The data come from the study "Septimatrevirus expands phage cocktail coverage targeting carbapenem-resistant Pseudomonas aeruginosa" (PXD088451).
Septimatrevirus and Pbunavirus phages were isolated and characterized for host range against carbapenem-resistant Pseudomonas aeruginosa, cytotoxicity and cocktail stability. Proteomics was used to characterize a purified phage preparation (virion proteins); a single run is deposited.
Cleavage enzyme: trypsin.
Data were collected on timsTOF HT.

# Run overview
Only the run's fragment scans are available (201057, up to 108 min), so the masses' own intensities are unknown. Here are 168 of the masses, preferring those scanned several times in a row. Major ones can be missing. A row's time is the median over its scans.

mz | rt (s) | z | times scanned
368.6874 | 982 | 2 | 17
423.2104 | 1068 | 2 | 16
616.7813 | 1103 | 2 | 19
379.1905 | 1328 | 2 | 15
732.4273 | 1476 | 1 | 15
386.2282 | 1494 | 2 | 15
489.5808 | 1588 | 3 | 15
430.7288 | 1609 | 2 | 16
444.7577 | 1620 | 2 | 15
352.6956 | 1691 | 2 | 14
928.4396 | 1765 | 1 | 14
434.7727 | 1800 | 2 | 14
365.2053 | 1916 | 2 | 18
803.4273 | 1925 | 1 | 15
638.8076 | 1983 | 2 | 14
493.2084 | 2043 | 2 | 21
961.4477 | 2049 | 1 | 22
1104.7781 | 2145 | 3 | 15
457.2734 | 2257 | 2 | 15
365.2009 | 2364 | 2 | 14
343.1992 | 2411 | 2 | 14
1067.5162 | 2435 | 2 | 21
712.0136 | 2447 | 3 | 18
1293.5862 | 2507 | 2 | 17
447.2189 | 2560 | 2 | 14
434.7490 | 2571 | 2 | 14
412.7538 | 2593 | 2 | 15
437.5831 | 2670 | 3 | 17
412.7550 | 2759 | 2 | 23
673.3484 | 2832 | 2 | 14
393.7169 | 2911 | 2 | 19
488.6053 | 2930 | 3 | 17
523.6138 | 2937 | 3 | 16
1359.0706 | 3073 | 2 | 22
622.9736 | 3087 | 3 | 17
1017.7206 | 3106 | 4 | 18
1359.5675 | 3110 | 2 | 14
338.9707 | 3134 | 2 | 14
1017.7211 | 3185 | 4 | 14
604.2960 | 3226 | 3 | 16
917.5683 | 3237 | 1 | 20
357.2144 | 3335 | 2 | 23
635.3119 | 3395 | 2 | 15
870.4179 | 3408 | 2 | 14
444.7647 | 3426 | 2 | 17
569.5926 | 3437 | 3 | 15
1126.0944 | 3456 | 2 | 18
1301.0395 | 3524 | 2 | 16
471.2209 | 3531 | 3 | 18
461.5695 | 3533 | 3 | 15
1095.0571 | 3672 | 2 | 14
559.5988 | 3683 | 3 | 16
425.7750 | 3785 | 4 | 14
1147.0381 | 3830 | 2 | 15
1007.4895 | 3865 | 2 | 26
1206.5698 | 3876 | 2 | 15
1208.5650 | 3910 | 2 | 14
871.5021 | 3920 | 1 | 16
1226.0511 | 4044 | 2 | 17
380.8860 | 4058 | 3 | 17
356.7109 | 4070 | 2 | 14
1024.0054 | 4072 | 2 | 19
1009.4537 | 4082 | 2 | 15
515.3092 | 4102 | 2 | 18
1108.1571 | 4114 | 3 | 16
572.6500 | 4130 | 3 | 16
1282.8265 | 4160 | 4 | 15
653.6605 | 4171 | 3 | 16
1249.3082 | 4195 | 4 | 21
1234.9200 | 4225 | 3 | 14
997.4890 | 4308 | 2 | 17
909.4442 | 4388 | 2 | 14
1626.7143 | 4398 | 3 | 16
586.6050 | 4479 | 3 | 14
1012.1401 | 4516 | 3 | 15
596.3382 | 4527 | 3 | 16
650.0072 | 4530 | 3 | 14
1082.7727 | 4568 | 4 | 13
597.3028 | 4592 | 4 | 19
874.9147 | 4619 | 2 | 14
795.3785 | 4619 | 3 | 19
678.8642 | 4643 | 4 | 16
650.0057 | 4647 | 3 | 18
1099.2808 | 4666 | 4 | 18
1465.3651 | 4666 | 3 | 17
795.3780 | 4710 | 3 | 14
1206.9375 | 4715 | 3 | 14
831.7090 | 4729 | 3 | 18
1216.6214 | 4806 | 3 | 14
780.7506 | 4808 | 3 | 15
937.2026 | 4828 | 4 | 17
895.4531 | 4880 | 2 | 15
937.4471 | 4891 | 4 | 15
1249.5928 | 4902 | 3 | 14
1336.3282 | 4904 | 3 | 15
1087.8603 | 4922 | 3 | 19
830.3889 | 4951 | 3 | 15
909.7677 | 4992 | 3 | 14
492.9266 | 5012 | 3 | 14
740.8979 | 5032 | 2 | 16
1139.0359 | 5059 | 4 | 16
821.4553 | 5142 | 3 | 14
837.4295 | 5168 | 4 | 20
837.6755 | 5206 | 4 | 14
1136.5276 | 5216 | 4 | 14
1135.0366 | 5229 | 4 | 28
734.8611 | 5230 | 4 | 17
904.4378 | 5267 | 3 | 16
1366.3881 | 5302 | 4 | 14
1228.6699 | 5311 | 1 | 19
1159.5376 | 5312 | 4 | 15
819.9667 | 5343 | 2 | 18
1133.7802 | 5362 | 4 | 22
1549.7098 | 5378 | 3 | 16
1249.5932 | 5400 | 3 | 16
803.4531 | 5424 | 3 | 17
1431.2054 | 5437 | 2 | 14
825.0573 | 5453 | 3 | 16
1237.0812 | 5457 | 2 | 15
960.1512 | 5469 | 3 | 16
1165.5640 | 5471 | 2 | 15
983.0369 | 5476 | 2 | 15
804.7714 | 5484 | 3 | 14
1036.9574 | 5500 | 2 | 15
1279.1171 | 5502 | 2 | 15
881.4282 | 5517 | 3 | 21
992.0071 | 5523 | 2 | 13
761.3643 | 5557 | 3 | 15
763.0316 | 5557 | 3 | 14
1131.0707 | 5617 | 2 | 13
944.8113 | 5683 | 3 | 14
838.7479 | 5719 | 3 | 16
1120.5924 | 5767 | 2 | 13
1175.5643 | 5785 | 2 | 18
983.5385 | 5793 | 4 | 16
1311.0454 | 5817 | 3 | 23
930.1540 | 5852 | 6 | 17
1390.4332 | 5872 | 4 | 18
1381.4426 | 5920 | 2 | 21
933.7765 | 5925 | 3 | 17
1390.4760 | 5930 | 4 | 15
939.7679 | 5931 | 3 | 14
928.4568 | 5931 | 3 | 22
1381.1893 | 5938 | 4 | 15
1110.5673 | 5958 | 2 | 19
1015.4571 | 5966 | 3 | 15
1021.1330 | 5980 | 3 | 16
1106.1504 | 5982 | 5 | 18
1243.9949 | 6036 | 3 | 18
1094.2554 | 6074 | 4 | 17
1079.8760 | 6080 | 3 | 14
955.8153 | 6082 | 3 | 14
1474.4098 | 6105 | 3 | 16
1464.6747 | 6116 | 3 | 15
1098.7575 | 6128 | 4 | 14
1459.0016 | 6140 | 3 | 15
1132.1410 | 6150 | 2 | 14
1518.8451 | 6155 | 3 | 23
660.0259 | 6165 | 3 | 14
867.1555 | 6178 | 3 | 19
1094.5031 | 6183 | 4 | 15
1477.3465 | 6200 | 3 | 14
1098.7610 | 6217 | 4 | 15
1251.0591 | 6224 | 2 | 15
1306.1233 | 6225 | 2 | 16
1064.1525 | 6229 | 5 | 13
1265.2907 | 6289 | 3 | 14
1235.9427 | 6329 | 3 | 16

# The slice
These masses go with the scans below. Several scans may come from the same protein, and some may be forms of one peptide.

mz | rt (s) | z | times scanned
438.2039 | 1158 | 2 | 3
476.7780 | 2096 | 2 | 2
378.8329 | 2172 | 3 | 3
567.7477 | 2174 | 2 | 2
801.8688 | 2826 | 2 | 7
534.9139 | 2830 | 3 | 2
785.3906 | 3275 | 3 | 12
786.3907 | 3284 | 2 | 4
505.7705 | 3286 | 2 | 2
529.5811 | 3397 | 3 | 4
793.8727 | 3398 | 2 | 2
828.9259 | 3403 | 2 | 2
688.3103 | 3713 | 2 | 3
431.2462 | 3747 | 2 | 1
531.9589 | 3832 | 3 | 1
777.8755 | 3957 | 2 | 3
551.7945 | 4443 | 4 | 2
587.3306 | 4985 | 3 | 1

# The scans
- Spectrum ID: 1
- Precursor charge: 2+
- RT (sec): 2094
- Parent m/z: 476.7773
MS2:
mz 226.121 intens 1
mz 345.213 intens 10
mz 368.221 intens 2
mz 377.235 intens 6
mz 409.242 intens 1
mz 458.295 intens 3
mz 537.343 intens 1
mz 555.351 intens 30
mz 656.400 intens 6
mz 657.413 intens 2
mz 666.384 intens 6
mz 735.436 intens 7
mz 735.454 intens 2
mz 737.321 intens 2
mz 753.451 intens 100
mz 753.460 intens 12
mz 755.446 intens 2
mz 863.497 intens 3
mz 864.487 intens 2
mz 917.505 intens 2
Fragment ions:
- 345.213: y3
- 458.295: y4
- 555.351: y5
- 656.400: y6
- 753.451: y7
- 537.343: y5-H2O
- 735.436: y7-H2O
- 368.221: y7-H2O(2+)
- 863.497: y8-H2O
- 864.487: y8-NH3
- 226.121: internal-QP
Putative peptide: AQPTPLPTK 0.99

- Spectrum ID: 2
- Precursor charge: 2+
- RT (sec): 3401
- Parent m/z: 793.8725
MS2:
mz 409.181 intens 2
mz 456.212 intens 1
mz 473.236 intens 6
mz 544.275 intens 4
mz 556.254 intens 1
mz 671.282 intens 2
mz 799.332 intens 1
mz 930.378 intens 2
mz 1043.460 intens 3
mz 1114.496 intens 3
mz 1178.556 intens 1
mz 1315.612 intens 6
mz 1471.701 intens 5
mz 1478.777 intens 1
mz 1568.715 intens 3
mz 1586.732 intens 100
Fragment ions:
- 473.236: y4
- 544.275: y5
- 1178.556: y10
- 1315.612: y11
- 1471.701: y13
- 409.181: b4
- 556.254: b5
- 671.282: b6
- 799.332: b7
- 930.378: b8
- 1043.460: b9
- 1114.496: b10
- 456.212: y4-NH3
- 1586.732: precursor
Putative peptide: DGVHFDQMIAPDNK 0.99

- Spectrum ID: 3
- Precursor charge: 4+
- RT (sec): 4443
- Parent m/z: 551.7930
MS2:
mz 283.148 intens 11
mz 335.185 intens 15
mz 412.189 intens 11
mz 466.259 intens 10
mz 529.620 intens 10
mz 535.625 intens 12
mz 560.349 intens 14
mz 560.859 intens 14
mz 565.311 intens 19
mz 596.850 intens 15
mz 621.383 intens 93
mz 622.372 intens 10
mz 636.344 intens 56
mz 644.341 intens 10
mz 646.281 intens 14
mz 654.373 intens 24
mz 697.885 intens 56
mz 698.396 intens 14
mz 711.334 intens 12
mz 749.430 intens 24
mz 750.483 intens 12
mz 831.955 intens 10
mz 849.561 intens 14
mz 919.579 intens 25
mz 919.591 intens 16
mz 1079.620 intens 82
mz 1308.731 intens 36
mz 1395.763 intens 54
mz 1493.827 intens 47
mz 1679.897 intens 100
Fragment ions:
- 621.383: y5
- 919.579: y8
- 1079.620: y9
- 596.850: y10(2+)
- 654.373: y11(2+)
- 697.885: y12(2+)
- 1493.827: y13
- 1679.897: y15
- 412.189: b3
- 711.334: b6
- 283.148: a2
Putative peptide: YFTIGEVSDLC[+57.0215]AVKPHVLR 0.99

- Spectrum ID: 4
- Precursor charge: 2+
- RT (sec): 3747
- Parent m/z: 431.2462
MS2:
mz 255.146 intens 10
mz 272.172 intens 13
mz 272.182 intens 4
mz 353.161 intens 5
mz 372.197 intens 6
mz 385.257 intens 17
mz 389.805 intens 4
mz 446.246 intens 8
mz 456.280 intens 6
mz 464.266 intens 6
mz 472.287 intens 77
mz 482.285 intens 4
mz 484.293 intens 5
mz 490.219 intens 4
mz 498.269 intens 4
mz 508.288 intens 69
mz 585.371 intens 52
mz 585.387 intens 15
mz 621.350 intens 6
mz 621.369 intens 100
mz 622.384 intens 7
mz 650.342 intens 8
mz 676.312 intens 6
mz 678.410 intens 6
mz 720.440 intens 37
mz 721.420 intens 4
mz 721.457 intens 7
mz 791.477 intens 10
Fragment ions:
- 272.172: y2
- 385.257: y3
- 472.287: y4
- 585.371: y5
- 255.146: y2-NH3
- 372.197: b3-H2O
Putative peptide: EFLSLPR 0.90

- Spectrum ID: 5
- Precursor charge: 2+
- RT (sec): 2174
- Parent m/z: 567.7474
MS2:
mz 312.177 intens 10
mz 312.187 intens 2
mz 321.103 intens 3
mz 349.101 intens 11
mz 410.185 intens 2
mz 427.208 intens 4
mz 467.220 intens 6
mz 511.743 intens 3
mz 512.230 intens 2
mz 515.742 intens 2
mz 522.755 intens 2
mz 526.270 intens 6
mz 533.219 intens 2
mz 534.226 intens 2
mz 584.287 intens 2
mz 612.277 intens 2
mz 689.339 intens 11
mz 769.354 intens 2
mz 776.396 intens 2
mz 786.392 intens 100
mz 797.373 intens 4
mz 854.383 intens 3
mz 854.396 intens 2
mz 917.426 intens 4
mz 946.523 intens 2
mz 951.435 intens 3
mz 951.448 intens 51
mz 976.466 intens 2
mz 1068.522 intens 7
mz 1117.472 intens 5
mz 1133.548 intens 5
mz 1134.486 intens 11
Fragment ions:
- 312.177: y2
- 427.208: y3
- 526.270: y4
- 689.339: y5
- 786.392: y6
- 917.426: y7
- 349.101: b3
- 410.185: y3-NH3
- 769.354: y6-NH3
- 321.103: a3
- 1134.486: precursor
- 612.277: internal-PYVDH
Putative peptide: C[+57.0215]GMPYVDHR 0.99

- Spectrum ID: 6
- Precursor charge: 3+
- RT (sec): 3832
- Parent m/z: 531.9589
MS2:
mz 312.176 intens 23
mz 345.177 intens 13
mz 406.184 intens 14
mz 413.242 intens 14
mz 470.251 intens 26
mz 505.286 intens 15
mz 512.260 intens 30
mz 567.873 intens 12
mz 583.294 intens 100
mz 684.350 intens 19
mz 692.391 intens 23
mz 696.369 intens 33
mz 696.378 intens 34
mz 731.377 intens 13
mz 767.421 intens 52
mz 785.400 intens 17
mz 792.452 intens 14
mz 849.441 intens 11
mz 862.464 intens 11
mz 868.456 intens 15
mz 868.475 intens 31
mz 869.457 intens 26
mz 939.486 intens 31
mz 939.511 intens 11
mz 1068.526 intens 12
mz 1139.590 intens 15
Fragment ions:
- 312.176: y2
- 512.260: y4
- 583.294: y5
- 696.378: y6
- 767.421: y7
- 868.456: y8
- 939.511: y9
- 470.251: y9(2+)
- 1068.526: y10
- 1139.590: y11
- 684.350: y13(2+)
- 413.242: internal-LEVA
Putative peptide: LLEVAEATAIAAEHR 0.99

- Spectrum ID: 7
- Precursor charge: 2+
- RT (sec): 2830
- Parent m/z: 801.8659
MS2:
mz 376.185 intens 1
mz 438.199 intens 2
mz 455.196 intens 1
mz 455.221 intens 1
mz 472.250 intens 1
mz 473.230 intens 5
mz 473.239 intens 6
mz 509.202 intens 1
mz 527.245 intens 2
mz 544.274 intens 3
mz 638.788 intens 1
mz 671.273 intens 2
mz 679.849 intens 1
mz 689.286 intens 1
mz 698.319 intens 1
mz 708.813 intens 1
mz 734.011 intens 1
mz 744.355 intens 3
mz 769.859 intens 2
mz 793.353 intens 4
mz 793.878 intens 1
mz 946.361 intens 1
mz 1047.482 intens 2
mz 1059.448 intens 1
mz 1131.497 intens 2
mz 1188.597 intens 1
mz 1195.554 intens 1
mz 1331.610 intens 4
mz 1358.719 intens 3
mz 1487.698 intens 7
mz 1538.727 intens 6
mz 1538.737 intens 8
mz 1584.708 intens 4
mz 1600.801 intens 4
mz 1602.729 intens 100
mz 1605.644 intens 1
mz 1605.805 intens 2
Against scan 2, the neutral mass is about 15.99 Da heavier. Shared peaks include scan 2's b6, y4 and y5. Shifted by that mass: that scan's b9 to 1059.448, y11 to 1331.610, y13 to 1487.698.
Fragment ions:
- 376.185: y3
- 473.239: y4
- 544.274: y5
- 1047.482: y9
- 1331.610: y11
- 1487.698: y13
- 744.355: y13(2+)
- 671.273: b6
- 1059.448: b9
- 455.221: y4-H2O
- 527.245: y5-NH3
- 793.353: precursor-NH3(2+)
- 1602.729: precursor
Putative peptide: DGVHFDQM[+15.9949]IAPDNK 0.99

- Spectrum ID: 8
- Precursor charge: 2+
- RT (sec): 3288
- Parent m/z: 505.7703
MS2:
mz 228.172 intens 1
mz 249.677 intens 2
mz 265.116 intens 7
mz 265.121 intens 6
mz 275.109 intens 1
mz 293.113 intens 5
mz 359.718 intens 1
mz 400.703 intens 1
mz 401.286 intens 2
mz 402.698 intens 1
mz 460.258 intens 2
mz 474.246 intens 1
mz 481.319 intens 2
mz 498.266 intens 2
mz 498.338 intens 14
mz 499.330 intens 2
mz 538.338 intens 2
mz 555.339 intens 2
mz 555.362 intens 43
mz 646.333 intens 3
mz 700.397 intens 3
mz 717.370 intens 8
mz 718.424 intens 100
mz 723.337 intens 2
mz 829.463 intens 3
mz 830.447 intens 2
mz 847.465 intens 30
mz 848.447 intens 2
Fragment ions:
- 401.286: y3
- 498.338: y4
- 249.677: y4(2+)
- 555.362: y5
- 718.424: y6
- 359.718: y6(2+)
- 847.465: y7
- 293.113: b2
- 723.337: b6
- 481.319: y4-NH3
- 538.338: y5-NH3
- 829.463: y7-H2O
- 830.447: y7-NH3
- 265.121: a2
Putative peptide: YEYGPILR 0.99

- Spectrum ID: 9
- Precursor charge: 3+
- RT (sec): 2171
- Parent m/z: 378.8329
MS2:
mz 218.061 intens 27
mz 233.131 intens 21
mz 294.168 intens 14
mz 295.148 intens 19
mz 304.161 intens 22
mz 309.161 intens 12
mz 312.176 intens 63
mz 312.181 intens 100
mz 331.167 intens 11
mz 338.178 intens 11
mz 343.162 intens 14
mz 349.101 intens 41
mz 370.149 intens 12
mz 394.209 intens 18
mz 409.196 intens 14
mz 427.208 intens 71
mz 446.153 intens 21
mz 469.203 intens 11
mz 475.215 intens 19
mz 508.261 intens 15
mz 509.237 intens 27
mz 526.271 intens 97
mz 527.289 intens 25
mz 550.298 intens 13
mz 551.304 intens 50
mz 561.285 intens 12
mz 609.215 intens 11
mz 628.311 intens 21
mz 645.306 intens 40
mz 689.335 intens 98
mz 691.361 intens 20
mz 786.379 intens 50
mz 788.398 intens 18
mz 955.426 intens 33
The same neutral mass as scan 5, in a different charge state and at about the same time. Recurring here: scan 5's b3, y2, y3, y4, y5 and y6.
Fragment ions:
- 312.176: y2
- 427.208: y3
- 526.271: y4
- 689.335: y5
- 786.379: y6
- 218.061: b2
- 349.101: b3
- 446.153: b4
- 609.215: b5
- 294.168: y2-H2O
- 295.148: y2-NH3
- 409.196: y3-H2O
- 508.261: y4-H2O
- 509.237: y4-NH3
- 475.215: internal-PYVD
Putative peptide: C[+57.0215]GMPYVDHR 0.99

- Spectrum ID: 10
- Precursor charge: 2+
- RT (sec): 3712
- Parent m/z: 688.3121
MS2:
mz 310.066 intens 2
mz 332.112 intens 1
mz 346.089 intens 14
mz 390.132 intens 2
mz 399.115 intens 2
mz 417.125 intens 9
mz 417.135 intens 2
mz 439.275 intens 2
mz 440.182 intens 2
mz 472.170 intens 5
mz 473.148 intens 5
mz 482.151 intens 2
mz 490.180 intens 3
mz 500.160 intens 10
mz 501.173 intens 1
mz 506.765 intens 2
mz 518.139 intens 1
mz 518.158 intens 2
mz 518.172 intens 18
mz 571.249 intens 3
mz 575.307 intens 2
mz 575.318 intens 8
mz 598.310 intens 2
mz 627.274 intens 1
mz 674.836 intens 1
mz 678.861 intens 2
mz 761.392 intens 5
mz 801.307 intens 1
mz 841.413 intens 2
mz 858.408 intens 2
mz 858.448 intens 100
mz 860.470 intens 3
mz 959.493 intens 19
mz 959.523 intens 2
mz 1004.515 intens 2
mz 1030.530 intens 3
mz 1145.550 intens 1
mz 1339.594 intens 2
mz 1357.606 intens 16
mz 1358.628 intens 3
Fragment ions:
- 575.318: y5
- 761.392: y6
- 858.448: y7
- 959.493: y8
- 1030.530: y9
- 1145.550: y10
- 346.089: b3
- 417.125: b4
- 518.172: b5
- 801.307: b7
- 841.413: y7-NH3
- 506.765: y9-H2O(2+)
- 399.115: b4-H2O
- 500.160: b5-H2O
- 490.180: a5
- 571.249: internal-PWSEA
Putative peptide: DDDATPWSEAIR 0.99

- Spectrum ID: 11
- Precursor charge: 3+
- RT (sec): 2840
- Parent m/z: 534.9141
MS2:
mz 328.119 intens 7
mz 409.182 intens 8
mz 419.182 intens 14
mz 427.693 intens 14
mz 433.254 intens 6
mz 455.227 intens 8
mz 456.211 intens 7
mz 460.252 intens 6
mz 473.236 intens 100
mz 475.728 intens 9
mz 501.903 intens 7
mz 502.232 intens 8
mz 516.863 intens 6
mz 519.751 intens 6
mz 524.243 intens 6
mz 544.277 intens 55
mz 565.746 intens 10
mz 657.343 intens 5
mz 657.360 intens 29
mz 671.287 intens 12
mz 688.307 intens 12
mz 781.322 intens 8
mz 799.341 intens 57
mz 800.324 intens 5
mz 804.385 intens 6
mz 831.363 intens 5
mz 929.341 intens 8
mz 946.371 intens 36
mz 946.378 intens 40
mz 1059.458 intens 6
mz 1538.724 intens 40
The same neutral mass as scan 7, at another charge and at about the same time. Recurring here: that scan's b6, b9, y4 and y5.
Fragment ions:
- 473.236: y4
- 544.277: y5
- 657.360: y6
- 804.385: y7
- 524.243: y9(2+)
- 409.182: b4
- 671.287: b6
- 799.341: b7
- 946.371: b8
- 1059.458: b9
- 565.746: b10(2+)
- 455.227: y4-H2O
- 456.211: y4-NH3
- 781.322: b7-H2O
- 929.341: b8-NH3
Putative peptide: DGVHFDQM[+15.9949]IAPDNK 0.99

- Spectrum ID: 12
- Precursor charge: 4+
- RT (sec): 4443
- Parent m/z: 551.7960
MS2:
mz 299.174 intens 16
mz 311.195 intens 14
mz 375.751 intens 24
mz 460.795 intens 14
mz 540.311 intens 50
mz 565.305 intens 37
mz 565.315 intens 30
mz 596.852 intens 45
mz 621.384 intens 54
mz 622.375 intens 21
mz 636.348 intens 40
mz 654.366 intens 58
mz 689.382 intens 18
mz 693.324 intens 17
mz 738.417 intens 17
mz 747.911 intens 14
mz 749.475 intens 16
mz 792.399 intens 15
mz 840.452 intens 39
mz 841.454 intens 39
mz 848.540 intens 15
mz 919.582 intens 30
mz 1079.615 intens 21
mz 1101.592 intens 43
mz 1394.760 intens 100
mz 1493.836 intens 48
Same precursor as scan 3 and at about the same time. Shared peaks include that scan's y5, y8, y9, y10(2+), y11(2+) and y13.
Fragment ions:
- 621.384: y5
- 311.195: y5(2+)
- 749.475: y6
- 848.540: y7
- 919.582: y8
- 1079.615: y9
- 540.311: y9(2+)
- 596.852: y10(2+)
- 654.366: y11(2+)
- 1394.760: y12
- 1493.836: y13
- 840.452: y15(2+)
- 792.399: b14(2+)
- 738.417: y13-H2O(2+)
- 693.324: b6-H2O
Putative peptide: YFTIGEVSDLC[+57.0215]AVKPHVLR 0.99

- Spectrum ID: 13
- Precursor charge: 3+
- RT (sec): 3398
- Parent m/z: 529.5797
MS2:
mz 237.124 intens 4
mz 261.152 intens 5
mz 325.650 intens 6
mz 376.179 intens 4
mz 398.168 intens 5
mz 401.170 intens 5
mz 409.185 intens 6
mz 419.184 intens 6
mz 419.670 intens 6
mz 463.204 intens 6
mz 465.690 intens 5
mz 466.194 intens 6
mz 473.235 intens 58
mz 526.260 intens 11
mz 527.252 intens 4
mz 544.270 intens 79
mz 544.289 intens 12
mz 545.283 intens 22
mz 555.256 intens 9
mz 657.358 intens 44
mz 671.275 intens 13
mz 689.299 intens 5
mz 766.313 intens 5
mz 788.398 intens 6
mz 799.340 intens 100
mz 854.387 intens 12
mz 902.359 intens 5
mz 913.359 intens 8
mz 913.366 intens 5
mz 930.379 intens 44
The same neutral mass as scan 2, at another charge and at about the same time. Recurring here: scan 2's b4, b6, b7, b8, y4 and y5.
Fragment ions:
- 261.152: y2
- 376.179: y3
- 473.235: y4
- 237.124: y4(2+)
- 544.270: y5
- 657.358: y6
- 788.398: y7
- 409.185: b4
- 671.275: b6
- 799.340: b7
- 930.379: b8
- 465.690: b8(2+)
- 526.260: y5-H2O
- 527.252: y5-NH3
- 913.359: b8-NH3
- 398.168: internal-APDN
Putative peptide: DGVHFDQMIAPDNK 0.99

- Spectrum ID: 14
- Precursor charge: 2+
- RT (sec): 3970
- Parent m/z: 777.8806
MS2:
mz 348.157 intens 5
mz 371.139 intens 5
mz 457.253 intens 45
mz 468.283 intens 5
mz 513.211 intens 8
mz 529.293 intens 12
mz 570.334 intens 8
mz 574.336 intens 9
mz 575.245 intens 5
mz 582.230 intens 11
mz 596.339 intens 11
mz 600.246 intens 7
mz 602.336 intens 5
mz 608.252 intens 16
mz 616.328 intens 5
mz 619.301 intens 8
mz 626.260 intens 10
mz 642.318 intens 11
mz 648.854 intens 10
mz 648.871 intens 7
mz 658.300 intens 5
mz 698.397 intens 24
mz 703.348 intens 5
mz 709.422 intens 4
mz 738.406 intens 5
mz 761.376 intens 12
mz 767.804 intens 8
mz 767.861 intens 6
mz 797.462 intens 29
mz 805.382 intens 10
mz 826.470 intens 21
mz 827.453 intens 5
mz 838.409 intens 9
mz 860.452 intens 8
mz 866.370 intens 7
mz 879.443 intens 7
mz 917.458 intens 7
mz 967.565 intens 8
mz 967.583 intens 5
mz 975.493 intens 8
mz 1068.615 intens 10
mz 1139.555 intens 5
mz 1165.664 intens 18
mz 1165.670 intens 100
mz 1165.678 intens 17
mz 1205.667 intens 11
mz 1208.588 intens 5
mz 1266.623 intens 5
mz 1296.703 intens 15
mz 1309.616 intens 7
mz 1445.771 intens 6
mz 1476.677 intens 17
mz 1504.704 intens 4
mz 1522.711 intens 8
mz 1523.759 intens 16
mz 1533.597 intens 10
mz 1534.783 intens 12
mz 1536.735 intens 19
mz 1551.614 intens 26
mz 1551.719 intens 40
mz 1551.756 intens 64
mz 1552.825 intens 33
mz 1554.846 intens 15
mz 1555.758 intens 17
Fragment ions:
- 529.293: y5
- 616.328: y6
- 826.470: y8
- 1139.555: y11
- 513.211: b4
- 600.246: b5
- 582.230: b5-H2O
Putative peptide: QTWN[-17.0265]SEPLSPVEGK 0.30; Q[-17.0265]TWNSEPLSPVEGK 0.05
The fragments leave the site open.

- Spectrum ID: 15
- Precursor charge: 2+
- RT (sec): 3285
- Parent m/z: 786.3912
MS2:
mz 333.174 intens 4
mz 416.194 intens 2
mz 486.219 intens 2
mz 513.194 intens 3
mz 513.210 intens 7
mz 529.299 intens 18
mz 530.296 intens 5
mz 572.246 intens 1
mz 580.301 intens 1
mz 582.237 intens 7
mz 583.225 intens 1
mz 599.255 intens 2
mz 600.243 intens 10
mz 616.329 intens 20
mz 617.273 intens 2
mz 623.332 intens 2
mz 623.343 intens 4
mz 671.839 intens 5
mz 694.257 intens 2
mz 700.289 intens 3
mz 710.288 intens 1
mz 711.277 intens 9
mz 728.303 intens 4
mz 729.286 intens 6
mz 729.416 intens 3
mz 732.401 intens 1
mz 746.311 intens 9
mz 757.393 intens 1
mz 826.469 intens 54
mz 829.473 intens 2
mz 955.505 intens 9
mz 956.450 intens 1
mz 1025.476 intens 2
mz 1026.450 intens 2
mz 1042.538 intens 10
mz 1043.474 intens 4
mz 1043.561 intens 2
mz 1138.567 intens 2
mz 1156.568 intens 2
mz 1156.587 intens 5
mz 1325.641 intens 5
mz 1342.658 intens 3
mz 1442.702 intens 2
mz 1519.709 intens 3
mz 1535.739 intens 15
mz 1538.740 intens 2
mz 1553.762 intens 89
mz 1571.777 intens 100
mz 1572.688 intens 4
Fragment ions:
- 333.174: y3
- 529.299: y5
- 616.329: y6
- 729.416: y7
- 826.469: y8
- 955.505: y9
- 1042.538: y10
- 1156.587: y11
- 1342.658: y12
- 671.839: y12(2+)
- 416.194: b3
- 617.273: b5
- 746.311: b6
- 956.450: b8
- 1043.474: b9
- 1138.567: y11-H2O
- 1325.641: y12-NH3
- 513.210: b4-NH3
- 599.255: b5-H2O
- 600.243: b5-NH3
- 728.303: b6-H2O
- 729.286: b6-NH3
- 1025.476: b9-H2O
- 1026.450: b9-NH3
- 1571.777: precursor
- 623.343: internal-PLSPVE
Putative peptide: QTWNSEPLSPVEGK 0.99

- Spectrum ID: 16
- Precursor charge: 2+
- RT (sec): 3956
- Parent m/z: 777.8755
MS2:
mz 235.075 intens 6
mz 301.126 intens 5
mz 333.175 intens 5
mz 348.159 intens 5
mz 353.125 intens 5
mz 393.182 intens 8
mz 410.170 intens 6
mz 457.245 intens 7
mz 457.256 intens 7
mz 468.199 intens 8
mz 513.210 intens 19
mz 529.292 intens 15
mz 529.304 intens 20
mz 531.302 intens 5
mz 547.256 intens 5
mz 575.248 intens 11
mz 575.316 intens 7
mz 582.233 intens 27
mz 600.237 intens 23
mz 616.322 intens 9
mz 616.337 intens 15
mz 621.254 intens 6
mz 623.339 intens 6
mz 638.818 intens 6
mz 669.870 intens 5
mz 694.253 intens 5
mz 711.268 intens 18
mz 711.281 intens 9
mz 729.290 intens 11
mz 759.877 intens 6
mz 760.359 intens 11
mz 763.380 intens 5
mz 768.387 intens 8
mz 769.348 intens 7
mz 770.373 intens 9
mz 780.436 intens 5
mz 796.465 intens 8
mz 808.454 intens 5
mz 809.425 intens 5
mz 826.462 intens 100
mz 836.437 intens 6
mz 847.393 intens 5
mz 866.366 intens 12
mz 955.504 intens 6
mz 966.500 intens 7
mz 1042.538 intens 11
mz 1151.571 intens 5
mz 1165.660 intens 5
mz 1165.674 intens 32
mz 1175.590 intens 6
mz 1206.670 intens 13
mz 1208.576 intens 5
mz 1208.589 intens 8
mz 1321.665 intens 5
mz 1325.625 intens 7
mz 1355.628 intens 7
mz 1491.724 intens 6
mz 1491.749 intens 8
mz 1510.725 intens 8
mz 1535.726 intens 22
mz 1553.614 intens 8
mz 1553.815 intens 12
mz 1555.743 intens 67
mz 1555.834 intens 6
Compared with scan 15, the neutral mass is about 17.03 Da lighter. Shared peaks include scan 15's y3, y5, y6, y8, y9 and y10. Shifted by that mass: that scan's b5 to 600.237, b6 to 729.290.
Fragment ions:
- 333.175: y3
- 529.304: y5
- 616.337: y6
- 826.462: y8
- 955.504: y9
- 1042.538: y10
- 513.210: b4
- 600.237: b5
- 729.290: b6
- 808.454: y8-H2O
- 809.425: y8-NH3
- 1325.625: y12-NH3
- 582.233: b5-H2O
- 711.268: b6-H2O
- 769.348: precursor-NH3(2+)
- 623.339: internal-PLSPVE
Putative peptide: [-17.0265]-QTWNSEPLSPVEGK 0.90

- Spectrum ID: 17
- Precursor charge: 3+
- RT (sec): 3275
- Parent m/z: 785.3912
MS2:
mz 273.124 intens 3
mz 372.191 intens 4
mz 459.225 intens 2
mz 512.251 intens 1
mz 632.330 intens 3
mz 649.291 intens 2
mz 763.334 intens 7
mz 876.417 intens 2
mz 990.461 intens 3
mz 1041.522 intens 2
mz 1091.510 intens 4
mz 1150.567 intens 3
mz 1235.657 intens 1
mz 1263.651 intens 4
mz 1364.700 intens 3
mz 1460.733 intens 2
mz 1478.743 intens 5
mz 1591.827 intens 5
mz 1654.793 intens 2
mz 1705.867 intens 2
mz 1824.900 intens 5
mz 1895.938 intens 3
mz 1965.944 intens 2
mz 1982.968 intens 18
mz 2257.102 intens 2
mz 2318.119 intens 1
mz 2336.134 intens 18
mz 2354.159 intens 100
Fragment ions: none made
Putative peptide: no reliable match

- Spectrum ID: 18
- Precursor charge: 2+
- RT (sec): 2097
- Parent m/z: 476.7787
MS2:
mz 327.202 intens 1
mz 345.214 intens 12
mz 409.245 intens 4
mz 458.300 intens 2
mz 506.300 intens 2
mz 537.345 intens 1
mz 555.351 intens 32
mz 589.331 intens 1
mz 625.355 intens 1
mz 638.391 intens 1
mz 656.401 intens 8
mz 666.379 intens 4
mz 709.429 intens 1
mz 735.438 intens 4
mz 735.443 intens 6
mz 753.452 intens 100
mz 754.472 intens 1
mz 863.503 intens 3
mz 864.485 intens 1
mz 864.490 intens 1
Same precursor as scan 1 and at about the same time. Shared peaks include that scan's y3, y4, y5, y6 and y7.
Fragment ions:
- 345.214: y3
- 458.300: y4
- 555.351: y5
- 656.401: y6
- 753.452: y7
- 327.202: y3-H2O
- 537.345: y5-H2O
- 638.391: y6-H2O
- 735.438: y7-H2O
- 863.503: y8-H2O
- 864.485: y8-NH3
- 409.245: internal-PTPL
- 506.300: internal-PTPLP
Putative peptide: AQPTPLPTK 0.99

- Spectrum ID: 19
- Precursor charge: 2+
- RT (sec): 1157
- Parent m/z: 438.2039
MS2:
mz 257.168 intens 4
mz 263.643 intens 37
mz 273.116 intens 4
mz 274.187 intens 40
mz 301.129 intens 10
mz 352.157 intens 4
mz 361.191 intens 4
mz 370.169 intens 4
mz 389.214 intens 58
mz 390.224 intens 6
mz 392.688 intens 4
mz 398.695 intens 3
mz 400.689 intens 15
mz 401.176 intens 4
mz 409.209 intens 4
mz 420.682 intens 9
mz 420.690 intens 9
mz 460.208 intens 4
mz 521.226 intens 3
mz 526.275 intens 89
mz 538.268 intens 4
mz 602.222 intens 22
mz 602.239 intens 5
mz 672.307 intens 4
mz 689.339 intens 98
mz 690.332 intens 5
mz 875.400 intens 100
Fragment ions:
- 274.187: y2
- 389.214: y3
- 526.275: y4
- 263.643: y4(2+)
- 689.339: y5
- 602.222: b5
- 672.307: y5-NH3
- 400.689: y6-H2O(2+)
- 401.176: y6-NH3(2+)
- 875.400: precursor
- 301.129: internal-YH
Putative peptide: GEYHDVR 0.98

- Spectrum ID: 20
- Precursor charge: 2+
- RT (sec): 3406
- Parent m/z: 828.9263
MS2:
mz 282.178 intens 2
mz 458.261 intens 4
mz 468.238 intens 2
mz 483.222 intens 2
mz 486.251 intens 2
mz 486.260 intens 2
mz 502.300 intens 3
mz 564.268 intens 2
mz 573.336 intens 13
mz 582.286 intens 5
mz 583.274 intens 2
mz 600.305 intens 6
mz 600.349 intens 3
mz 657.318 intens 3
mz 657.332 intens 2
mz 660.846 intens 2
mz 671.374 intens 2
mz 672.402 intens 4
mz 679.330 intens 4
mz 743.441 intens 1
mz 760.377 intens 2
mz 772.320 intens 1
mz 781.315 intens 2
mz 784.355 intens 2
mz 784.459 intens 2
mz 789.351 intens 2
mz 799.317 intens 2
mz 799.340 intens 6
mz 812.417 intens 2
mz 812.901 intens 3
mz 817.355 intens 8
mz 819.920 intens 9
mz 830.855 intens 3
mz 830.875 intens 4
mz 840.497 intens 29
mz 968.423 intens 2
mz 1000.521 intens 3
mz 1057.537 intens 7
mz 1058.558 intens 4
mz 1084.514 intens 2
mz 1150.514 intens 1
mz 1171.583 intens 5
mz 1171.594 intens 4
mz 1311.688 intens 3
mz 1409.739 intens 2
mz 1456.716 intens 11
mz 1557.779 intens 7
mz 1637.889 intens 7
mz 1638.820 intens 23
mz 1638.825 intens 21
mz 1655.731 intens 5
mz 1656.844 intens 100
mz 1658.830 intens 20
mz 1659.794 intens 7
Fragment ions:
- 502.300: y4
- 573.336: y5
- 672.402: y6
- 743.441: y7
- 840.497: y8
- 1000.521: y9
- 1057.537: y10
- 1171.594: y11
- 679.330: y13(2+)
- 1456.716: y14
- 1557.779: y15
- 486.251: b5
- 600.305: b6
- 657.318: b7
- 817.355: b8
- 1084.514: b11
- 282.178: b3-H2O
- 468.238: b5-H2O
- 582.286: b6-H2O
- 583.274: b6-NH3
- 799.340: b8-H2O
- 968.423: b10-NH3
- 458.261: a5
- 789.351: a8
- 819.920: precursor-H2O(2+)
- 1656.844: precursor
Putative peptide: VTVDANGC[+57.0215]PAVAEVVR 0.99

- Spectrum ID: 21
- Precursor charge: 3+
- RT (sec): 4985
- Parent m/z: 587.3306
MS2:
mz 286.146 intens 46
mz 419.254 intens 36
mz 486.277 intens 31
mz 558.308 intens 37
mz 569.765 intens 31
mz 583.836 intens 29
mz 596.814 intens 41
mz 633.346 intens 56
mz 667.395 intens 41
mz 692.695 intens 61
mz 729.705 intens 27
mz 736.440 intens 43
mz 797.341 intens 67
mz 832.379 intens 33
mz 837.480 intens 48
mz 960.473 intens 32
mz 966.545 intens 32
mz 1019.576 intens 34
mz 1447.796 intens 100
Fragment ions:
- 667.395: y5
- 419.254: y7(2+)
- 966.545: y8
- 596.814: y10(2+)
- 1447.796: y13
Putative peptide: AQLAIAPEEVAEILHR 0.90

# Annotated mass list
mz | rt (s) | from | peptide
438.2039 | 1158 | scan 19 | GEYHDVR
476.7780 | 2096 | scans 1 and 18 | AQPTPLPTK
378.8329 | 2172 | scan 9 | C[+57.0215]GMPYVDHR
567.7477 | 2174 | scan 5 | C[+57.0215]GMPYVDHR
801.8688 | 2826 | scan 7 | DGVHFDQM[+15.9949]IAPDNK
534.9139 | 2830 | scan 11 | DGVHFDQM[+15.9949]IAPDNK
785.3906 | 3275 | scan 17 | unknown
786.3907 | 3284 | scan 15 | QTWNSEPLSPVEGK
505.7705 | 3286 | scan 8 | YEYGPILR
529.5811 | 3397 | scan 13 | DGVHFDQMIAPDNK
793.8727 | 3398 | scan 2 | DGVHFDQMIAPDNK
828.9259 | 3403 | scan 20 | VTVDANGC[+57.0215]PAVAEVVR
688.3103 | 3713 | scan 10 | DDDATPWSEAIR
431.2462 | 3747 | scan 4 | EFLSLPR
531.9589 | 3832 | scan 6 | LLEVAEATAIAAEHR
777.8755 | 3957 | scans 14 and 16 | [-17.0265]-QTWNSEPLSPVEGK
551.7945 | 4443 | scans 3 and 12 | YFTIGEVSDLC[+57.0215]AVKPHVLR
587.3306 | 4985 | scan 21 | AQLAIAPEEVAEILHR